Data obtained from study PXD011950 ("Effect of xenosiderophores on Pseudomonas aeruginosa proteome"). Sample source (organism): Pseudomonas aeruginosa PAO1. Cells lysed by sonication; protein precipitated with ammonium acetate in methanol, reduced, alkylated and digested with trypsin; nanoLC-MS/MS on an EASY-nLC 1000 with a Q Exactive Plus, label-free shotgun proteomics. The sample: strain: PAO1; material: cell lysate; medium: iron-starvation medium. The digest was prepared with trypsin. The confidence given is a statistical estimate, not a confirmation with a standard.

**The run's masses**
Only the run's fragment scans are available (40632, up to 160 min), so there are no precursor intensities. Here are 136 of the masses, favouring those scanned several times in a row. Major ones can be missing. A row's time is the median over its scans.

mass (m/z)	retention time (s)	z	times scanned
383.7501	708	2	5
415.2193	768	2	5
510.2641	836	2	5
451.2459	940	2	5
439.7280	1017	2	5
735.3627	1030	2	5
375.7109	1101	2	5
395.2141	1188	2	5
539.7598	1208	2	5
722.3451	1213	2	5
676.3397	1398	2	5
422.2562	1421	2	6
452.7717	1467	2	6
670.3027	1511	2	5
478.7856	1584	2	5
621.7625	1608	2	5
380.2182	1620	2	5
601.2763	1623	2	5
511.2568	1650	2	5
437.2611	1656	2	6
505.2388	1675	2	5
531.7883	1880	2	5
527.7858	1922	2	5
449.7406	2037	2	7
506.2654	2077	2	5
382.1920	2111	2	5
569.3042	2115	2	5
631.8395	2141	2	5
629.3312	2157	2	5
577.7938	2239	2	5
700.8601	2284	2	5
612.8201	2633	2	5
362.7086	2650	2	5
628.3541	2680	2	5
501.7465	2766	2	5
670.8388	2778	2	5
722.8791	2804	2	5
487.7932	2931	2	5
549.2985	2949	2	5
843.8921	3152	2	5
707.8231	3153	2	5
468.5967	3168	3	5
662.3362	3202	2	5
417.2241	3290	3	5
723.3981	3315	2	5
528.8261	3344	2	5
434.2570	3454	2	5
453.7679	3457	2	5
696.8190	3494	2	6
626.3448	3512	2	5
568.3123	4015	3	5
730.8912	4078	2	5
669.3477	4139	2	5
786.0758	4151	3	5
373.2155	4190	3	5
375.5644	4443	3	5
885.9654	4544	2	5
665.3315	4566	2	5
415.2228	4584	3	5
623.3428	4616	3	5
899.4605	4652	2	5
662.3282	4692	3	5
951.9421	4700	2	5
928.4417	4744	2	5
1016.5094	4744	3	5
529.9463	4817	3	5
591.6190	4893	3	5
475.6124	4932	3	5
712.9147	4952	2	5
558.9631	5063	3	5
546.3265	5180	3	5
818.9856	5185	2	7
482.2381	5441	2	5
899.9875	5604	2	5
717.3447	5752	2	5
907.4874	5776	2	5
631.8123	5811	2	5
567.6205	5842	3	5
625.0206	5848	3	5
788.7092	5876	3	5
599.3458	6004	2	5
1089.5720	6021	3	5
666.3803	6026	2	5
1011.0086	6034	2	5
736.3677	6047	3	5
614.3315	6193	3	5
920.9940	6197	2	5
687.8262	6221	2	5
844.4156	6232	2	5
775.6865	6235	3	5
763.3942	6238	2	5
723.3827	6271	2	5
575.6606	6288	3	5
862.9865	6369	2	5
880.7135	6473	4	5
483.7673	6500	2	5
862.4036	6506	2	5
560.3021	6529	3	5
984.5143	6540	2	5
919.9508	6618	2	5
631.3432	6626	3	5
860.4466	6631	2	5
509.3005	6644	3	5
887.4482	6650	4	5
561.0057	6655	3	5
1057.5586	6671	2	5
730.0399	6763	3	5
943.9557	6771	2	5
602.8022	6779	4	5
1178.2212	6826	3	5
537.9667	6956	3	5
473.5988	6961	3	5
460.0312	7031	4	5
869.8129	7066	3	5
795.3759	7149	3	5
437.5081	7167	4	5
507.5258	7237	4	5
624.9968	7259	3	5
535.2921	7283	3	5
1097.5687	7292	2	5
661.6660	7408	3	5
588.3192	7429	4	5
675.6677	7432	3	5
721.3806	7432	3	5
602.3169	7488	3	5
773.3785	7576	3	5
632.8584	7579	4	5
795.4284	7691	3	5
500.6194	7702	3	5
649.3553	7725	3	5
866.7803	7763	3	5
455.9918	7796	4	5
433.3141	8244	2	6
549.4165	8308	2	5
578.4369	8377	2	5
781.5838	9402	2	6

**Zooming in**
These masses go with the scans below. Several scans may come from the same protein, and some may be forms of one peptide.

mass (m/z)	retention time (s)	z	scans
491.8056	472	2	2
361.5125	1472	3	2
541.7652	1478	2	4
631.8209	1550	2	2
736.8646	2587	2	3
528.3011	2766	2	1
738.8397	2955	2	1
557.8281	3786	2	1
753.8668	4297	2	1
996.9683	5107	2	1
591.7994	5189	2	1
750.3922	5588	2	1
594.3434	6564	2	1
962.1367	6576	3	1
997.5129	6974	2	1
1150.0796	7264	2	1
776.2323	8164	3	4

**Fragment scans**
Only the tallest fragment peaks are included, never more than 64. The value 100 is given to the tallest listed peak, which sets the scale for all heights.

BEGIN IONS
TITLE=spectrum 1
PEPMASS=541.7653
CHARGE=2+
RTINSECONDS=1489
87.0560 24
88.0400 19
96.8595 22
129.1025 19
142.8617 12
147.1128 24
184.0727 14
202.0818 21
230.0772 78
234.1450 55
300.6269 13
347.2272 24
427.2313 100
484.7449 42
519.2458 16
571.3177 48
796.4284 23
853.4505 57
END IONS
Best hit: NDGPQSHLSK (99%)
Fragment assignments: y8^2+ (427.2313), b2 (230.0772), y8 (853.4505), y2 (234.1450), y5 (571.3177), y9^2+ (484.7449), a1 (87.0560), y1 (147.1128), y3 (347.2272), y7 (796.4284), a2 (202.0818), y1-H2O (129.1025), imm(D) (88.0400)

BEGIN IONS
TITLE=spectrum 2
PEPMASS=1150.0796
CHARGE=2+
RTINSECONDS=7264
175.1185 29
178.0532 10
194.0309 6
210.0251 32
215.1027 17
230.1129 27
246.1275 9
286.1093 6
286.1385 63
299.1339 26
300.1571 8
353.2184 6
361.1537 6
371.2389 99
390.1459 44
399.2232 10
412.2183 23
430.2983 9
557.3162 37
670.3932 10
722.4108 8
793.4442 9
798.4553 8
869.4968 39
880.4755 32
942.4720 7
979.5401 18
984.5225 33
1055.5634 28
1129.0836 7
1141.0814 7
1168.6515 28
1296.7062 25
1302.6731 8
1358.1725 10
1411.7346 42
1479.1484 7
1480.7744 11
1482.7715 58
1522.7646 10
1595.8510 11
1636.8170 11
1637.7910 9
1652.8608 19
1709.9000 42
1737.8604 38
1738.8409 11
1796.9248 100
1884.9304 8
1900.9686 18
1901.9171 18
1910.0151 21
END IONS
Best hit: TQC[Carbamidomethyl]ISGGLADQLADAQLWPVR (99%)
Fragment assignments: y17 (1796.9248), y3 (371.2389), y13 (1482.7715), b3 (390.1459), y12 (1411.7346), y16 (1709.9000), y7 (869.4968), y4 (557.3162), y8 (984.5225), y1 (175.1185), y9 (1055.5634), y10 (1168.6515), b2 (230.1129), y11 (1296.7062), y18 (1910.0151), y15 (1652.8608), y14 (1595.8510), y5 (670.3932), int(LAD) (300.1571), y6 (798.4553), precursor-H2O^2+ (1141.0814), int(C[Carbamidomethyl]IS) (361.1537)

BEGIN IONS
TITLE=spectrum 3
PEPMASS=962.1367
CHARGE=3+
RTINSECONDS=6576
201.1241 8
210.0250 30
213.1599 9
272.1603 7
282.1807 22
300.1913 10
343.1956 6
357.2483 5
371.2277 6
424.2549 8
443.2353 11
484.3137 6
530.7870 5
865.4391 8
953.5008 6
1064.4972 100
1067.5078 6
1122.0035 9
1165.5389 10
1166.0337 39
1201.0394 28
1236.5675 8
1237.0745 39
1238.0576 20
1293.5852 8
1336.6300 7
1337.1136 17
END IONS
Best hit: VLSLAASDPSAAAQLSYGDSDRQFGAMR (90%)
Fragment assignments: y20^2+ (1064.4972), y23^2+ (1201.0394), b3-H2O (282.1807), b3 (300.1913), y22^2+ (1165.5389), y21^2+ (1122.0035), b2 (213.1599), y24^2+ (1236.5675), y7 (865.4391), int(LS) (201.1241), y26^2+ (1336.6300), int(SLA) (272.1603), y9 (1067.5078), int(SLAA) (343.1956), b5 (484.3137)

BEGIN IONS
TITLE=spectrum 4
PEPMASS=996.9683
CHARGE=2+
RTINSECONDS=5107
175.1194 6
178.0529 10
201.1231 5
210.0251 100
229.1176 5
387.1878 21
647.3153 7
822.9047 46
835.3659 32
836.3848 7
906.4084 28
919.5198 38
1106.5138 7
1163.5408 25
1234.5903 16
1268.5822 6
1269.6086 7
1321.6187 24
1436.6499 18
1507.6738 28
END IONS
Best hit: VTGEVADSAGSLAGMTAANDR (99%)
Fragment assignments: y8 (835.3659), y16 (1507.6738), y9 (906.4084), y12 (1163.5408), y14 (1321.6187), b4 (387.1878), y15 (1436.6499), y13 (1234.5903), y6 (647.3153), y11 (1106.5138), y1 (175.1194), b2 (201.1231), int(EV) (229.1176)

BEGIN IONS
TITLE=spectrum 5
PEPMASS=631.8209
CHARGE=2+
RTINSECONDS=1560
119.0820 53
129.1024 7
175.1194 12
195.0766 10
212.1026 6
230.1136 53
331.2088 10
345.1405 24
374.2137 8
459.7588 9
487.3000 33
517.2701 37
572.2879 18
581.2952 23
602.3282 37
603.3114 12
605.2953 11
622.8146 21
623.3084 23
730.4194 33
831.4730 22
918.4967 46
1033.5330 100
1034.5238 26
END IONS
Best hit: TQDSTKDIQAR (99%)
Fragment assignments: y9 (1033.5330), b2 (230.1136), y8 (918.4967), y9^2+ (517.2701), y5 (602.3282), y4 (487.3000), y6 (730.4194), b3 (345.1405), precursor-NH3^2+ (623.3084), y10^2+ (581.2952), y7 (831.4730), precursor-H2O^2+ (622.8146), y10-H2O^2+ (572.2879), y1 (175.1194), y8^2+ (459.7588), y3 (374.2137), b2-H2O (212.1026)

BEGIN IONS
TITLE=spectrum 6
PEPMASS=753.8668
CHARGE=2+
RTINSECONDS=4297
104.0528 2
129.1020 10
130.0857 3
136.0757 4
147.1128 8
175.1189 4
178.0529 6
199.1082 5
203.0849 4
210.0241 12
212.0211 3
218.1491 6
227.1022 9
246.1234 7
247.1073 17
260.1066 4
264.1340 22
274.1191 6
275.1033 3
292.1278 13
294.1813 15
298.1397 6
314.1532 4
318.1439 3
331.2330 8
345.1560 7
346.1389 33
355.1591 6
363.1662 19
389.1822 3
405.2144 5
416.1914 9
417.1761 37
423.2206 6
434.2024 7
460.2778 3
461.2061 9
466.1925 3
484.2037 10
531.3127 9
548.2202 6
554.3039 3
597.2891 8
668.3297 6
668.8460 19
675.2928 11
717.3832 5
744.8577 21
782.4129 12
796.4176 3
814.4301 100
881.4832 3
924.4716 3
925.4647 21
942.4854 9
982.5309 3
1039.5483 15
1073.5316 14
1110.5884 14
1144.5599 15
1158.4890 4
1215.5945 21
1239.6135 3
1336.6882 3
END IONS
Best hit: QYAAMQPGEAELAK (99%)
Fragment assignments: y8 (814.4301), b4-NH3 (417.1761), b3-NH3 (346.1389), a2 (264.1340), y12 (1215.5945), precursor-H2O^2+ (744.8577), y9-NH3 (925.4647), b3 (363.1662), y11 (1144.5599), y10 (1073.5316), b2 (292.1278), b6-H2O (675.2928), int(PGEAE) (484.2037), y1-H2O (129.1020), y5 (531.3127), b4-H2O (416.1914), y9 (942.4854), y1 (147.1128), y3 (331.2330), int(PGEAEL) (597.2891), b4 (434.2024), b3-H2O (345.1560), b5-NH3 (548.2202), b2-H2O (274.1191), int(PGEA) (355.1591), y2 (218.1491), y7 (717.3832), imm(Y) (136.0757), int(AM) (203.0849), int(MQ) (260.1066), b11-H2O (1158.4890), y4 (460.2778), y9-H2O (924.4716), y8-H2O (796.4176), y1-NH3 (130.0857), b2-NH3 (275.1033), imm(M) (104.0528)
Probable second peptide in the scan: GNPEAGTVLDEHIR, 2+, precursor 754.38. Ions: y1 (175.1189), y4 (554.3039), y6 (782.4129), y7 (881.4832), y8 (982.5309), y9 (1039.5483), y10 (1110.5884), y12 (1336.6882)

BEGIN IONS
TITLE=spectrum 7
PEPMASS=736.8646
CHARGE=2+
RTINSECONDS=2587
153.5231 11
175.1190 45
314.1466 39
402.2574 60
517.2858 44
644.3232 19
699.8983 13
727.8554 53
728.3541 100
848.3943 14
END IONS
Best hit: NAQSAAQVADDARR (90%)
Fragment assignments: precursor-NH3^2+ (728.3541), y3 (402.2574), precursor-H2O^2+ (727.8554), y1 (175.1190), y4 (517.2858), b3 (314.1466), y12^2+ (644.3232)

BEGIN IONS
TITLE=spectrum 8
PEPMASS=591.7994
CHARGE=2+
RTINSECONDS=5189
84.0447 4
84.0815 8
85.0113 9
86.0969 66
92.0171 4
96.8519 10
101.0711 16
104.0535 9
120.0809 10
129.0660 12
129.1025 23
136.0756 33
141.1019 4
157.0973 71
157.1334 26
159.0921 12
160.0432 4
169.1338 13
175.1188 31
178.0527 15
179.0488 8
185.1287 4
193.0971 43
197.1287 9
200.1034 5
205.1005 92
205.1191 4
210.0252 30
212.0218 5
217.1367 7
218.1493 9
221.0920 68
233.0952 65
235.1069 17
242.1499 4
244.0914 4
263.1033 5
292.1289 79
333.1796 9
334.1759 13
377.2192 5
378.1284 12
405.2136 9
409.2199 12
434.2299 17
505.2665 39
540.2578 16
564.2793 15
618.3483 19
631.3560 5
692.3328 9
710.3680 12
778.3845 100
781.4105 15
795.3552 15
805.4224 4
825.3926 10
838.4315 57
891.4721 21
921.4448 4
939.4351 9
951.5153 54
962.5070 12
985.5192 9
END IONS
Best hit: GYALWSATSAR (99%)
Fragment assignments: y7 (778.3845), b3 (292.1289), b2 (221.0920), imm(L/I) (86.0969), a2 (193.0971), imm(Y) (136.0756), y1 (175.1188), y8 (891.4721), y9 (962.5070), imm(W) (159.0921), b4 (405.2136), a4 (377.2192)

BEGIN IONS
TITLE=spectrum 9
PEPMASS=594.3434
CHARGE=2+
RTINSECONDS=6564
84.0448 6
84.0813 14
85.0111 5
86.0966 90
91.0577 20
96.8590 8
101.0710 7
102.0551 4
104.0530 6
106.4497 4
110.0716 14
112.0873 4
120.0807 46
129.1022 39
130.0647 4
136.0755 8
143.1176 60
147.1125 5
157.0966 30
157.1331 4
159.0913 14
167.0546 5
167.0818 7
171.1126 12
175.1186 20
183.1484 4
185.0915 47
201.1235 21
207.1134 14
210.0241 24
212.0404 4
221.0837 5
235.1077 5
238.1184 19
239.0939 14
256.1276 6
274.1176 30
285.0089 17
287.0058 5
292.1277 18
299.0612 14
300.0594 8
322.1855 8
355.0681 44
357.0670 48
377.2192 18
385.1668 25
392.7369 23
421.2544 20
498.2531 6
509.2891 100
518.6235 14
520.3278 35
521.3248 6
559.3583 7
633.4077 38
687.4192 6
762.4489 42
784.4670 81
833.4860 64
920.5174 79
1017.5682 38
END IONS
Best hit: GLPSAELVVFR (99%)
Fragment assignments: y9^2+ (509.2891), imm(L/I) (86.0966), y8 (920.5174), y7 (833.4860), a2 (143.1176), int(PS) (185.0915), imm(F) (120.0807), y6 (762.4489), y5 (633.4077), y9 (1017.5682), y4 (520.3278), int(PS-CO) (157.0966), y3 (421.2544), y1 (175.1186), int(PSA-H2O) (238.1184), b2 (171.1126), y2 (322.1855), int(PS-H2O) (167.0818), int(PSAEL) (498.2531), imm(E-H2O) (84.0448), int(PSA) (256.1276), imm(R-NH3) (112.0873), imm(E) (102.0551)

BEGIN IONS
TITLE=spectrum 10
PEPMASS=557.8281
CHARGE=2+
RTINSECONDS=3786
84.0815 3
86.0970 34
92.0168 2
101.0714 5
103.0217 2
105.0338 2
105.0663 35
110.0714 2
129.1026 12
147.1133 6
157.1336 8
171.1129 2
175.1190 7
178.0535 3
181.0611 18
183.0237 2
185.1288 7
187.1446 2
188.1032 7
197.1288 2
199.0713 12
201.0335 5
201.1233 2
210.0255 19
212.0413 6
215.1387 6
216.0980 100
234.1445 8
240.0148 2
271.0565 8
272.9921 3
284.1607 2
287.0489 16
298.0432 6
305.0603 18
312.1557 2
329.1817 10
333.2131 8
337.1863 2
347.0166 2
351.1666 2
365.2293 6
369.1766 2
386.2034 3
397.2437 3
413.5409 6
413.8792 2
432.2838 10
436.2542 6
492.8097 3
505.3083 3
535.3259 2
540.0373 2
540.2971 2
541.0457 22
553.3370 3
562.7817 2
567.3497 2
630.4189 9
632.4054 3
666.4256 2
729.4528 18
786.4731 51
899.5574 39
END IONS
Best hit: SQLGPTVVVSK (99%)
Fragment assignments: b2 (216.0980), y8 (786.4731), y9 (899.5574), imm(L/I) (86.0970), y7 (729.4528), b2-NH3 (199.0713), y1-H2O (129.1026), b3 (329.1817), y4 (432.2838), y2 (234.1445), y3 (333.2131), a2 (188.1032), y7^2+ (365.2293), y1 (147.1133), imm(Q) (101.0714), int(PTVV) (397.2437), y6 (632.4054), imm(K-NH3) (84.0815), y10-H2O^2+ (505.3083), b4 (386.2034), b4-NH3 (369.1766), int(LG) (171.1129), b3-NH3 (312.1557), int(TV) (201.1233)

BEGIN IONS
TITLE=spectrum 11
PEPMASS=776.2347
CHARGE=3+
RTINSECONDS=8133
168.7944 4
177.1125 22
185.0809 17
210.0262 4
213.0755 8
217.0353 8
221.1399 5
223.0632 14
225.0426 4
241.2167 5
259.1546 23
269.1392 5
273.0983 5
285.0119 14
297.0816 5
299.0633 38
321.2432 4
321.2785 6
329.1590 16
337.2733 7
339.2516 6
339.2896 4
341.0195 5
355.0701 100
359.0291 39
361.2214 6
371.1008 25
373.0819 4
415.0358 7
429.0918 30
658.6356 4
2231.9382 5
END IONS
Best hit: no reliable match

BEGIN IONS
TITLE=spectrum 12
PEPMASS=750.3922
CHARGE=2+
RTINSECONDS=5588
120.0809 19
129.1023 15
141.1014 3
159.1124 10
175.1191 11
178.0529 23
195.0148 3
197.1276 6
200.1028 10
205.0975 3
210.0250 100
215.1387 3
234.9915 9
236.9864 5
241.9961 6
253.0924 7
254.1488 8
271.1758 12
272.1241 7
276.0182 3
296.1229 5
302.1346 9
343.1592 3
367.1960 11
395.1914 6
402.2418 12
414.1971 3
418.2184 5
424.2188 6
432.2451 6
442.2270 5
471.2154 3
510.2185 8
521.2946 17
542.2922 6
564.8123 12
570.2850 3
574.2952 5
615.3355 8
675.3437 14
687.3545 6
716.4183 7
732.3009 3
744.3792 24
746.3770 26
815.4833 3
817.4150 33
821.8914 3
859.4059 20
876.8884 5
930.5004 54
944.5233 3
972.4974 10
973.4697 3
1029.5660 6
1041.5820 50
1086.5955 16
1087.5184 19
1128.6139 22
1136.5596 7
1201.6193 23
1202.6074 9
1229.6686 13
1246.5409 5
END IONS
Best hit: AAGVDGVLAATGDAVGR (99%)
Fragment assignments: y10 (930.5004), y9 (817.4150), y8 (746.3770), y13 (1201.6193), y12 (1086.5955), y7 (675.3437), y4 (402.2418), y1 (175.1191), b3 (200.1028), int(GVD) (272.1241), y11 (1029.5660), a7 (542.2922), y6 (574.2952), int(AGVD) (343.1592), b7 (570.2850), b6 (471.2154), b5 (414.1971)
Probable second peptide in the scan: GTLTSPEVLNKWR, 2+, precursor 750.91. Ions: y5 (716.4183), y6 (815.4833), y8 (1041.5820), y9 (1128.6139), y10 (1229.6686)

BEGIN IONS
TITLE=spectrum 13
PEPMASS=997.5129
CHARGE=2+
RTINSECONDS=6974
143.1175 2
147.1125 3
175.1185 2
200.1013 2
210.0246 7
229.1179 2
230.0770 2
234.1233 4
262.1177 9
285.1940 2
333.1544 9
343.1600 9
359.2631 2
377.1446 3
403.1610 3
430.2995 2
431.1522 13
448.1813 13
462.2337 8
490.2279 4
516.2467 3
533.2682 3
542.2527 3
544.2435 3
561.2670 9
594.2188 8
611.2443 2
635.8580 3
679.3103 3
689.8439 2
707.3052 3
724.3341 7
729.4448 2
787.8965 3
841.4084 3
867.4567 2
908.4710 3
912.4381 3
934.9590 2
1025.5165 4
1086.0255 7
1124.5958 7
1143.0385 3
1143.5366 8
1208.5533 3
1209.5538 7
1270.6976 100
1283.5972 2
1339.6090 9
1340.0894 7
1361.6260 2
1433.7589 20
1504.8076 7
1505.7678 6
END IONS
Best hit: LDNFAYPSTQQGLEALVK (99%)
Fragment assignments: y12 (1270.6976), y13 (1433.7589), int(DNFA) (448.1813), b5 (561.2670), b3 (343.1600), int(NFA) (333.1544), int(NF) (262.1177), a4 (462.2337), b6 (724.3341), y14 (1504.8076), b4 (490.2279), int(NF-CO) (234.1233), b6-NH3 (707.3052), b5-NH3 (544.2435), int(DNF) (377.1446), y1 (147.1125), a5 (533.2682), y12^2+ (635.8580), int(PSTQQ) (542.2527), int(DN) (230.0770), y7 (729.4448), y4 (430.2995), y3 (359.2631), b2 (229.1179)

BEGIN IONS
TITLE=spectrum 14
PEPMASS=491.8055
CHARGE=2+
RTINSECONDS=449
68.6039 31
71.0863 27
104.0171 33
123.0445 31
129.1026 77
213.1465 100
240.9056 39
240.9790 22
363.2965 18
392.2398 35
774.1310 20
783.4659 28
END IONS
Best hit: KAPIGQALGK (60%)
Fragment assignments: y1-H2O (129.1026), y8^2+ (392.2398), y8 (783.4659)

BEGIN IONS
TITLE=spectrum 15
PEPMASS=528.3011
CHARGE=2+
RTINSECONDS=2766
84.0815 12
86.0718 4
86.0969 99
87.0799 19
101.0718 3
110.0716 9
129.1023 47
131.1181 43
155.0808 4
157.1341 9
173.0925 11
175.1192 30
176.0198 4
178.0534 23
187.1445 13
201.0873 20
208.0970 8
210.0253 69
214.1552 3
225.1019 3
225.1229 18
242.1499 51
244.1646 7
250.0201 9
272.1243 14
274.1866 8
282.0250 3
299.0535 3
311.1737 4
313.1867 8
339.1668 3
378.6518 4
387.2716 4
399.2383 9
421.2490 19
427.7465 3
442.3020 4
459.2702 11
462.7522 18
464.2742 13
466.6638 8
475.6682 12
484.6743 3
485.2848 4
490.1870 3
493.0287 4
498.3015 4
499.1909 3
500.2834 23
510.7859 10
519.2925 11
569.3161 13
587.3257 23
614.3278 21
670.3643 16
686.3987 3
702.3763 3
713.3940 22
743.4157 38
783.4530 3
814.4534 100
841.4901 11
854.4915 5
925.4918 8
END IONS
Best hit: LQAGVQNAVR (99%)
Fragment assignments: y8 (814.4534), imm(L/I) (86.0969), b2 (242.1499), y7 (743.4157), y1 (175.1192), y5 (587.3257), b2-NH3 (225.1229), y4 (459.2702), precursor-H2O^2+ (519.2925), b3 (313.1867), y9-NH3 (925.4918), y2 (274.1866), imm(Q) (101.0718), a2 (214.1552), y6 (686.3987)
Probable second peptide in the scan: TLKVEAPAAR, 2+, precursor 528.32. Ions: b4 (442.3020), y5 (485.2848), y6 (614.3278), y7 (713.3940), y8 (841.4901)

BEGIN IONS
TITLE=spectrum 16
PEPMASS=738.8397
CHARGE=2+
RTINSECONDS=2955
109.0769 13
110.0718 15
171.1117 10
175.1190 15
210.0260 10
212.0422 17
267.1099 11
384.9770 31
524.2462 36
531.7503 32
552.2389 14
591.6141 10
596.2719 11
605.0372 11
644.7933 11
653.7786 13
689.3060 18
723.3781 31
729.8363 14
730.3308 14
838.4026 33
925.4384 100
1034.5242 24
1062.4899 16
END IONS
Best hit: VADEHSDTAAFSAR (99%)
Fragment assignments: y9 (925.4384), a5 (524.2462), y8 (838.4026), y10^2+ (531.7503), y7 (723.3781), y13^2+ (689.3060), y10 (1062.4899), y1 (175.1190), imm(H) (110.0718), b5 (552.2389), precursor-NH3^2+ (730.3308), precursor-H2O^2+ (729.8363), y12^2+ (653.7786), y11^2+ (596.2719), int(EH) (267.1099), b2 (171.1117)

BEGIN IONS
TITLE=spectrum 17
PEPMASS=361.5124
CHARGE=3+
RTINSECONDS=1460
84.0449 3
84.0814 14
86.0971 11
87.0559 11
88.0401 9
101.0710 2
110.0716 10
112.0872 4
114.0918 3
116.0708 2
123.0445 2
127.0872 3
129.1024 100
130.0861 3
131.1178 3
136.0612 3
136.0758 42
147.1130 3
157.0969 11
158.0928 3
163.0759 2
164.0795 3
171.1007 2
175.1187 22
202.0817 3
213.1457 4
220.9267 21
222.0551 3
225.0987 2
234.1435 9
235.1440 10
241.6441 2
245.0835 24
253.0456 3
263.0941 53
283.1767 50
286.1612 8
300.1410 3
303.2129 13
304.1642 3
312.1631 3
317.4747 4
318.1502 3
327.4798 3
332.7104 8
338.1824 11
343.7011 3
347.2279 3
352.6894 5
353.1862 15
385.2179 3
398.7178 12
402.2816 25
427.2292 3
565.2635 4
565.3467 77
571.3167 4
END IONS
The same neutral mass as scan 1, at another charge and at about the same time. The peaks in common include that scan's y1, y2, y3, y5 and y8^2+.
Best hit: NDGPQSHLSK (90%)
Fragment assignments: y1-H2O (129.1024), imm(K-NH3) (84.0814), y7^2+ (398.7178), a1 (87.0559), imm(L/I) (86.0971), imm(H) (110.0716), imm(D) (88.0401), y2 (234.1435), y5^2+ (286.1612), y5 (571.3167), y1 (147.1130), y8^2+ (427.2292), y3 (347.2279), y1-NH3 (130.0861), a2 (202.0817), imm(Q-NH3) (84.0449), imm(Q) (101.0710)

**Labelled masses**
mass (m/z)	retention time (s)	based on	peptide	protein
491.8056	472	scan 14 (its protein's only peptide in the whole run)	KAPIGQALGK (uncertain)	Coat protein A of bacteriophage Pf1 (B3G282), if the peptide is right (rests on one peptide)
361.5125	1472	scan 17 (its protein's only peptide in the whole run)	NDGPQSHLSK	mraY (rests on one peptide)
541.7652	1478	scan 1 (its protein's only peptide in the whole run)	NDGPQSHLSK	mraY (rests on one peptide)
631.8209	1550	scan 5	TQDSTKDIQAR	Probable chemotaxis transducer (Q9HZS7)
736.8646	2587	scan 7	NAQSAAQVADDARR	Probable chemotaxis transducer (Q9HZS7)
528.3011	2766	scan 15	LQAGVQNAVR	Probable chemotaxis transducer (Q9HZS7)
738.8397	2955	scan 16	VADEHSDTAAFSAR	YbaK/aminoacyl-tRNA synthetase-associated domain-containing protein (Q9I1H4)
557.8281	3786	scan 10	SQLGPTVVVSK	mucB
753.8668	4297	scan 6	QYAAMQPGEAELAK	Probable chemotaxis transducer (Q9HZS7)
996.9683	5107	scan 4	VTGEVADSAGSLAGMTAANDR	Probable chemotaxis transducer (Q9HZS7)
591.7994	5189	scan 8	GYALWSATSAR	Probable chemotaxis transducer (Q9HZS7)
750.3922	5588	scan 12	AAGVDGVLAATGDAVGR	Probable chemotaxis transducer (Q9HZS7)
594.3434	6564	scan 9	GLPSAELVVFR	YbaK/aminoacyl-tRNA synthetase-associated domain-containing protein (Q9I1H4)
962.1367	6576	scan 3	VLSLAASDPSAAAQLSYGDSDRQFGAMR	Probable chemotaxis transducer (Q9HZS7)
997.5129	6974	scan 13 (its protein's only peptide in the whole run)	LDNFAYPSTQQGLEALVK	xcpT (rests on one peptide)
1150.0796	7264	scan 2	TQC[Carbamidomethyl]ISGGLADQLADAQLWPVR	mucB
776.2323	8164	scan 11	unlabelled	-

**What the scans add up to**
- Scans 2 and 10: 2 peptides of Sigma factor AlgU regulatory protein MucB (mucB, P38108). These scans cover residues 88-108 and 269-279 of its 316 residues.
- Scans 3, 4, 5, 6, 7, 8, 12 and 15: 8 peptides of Probable chemotaxis transducer (PA2920, Q9HZS7). These scans cover residues 104-117, 124-162, 273-293, 322-335, 424-434, 438-447 and 463-479 of its 545 residues.
- Scans 9 and 16: 2 peptides of YbaK/aminoacyl-tRNA synthetase-associated domain-containing protein (PA2301, Q9I1H4). These scans cover residues 31-55 of its 180 residues.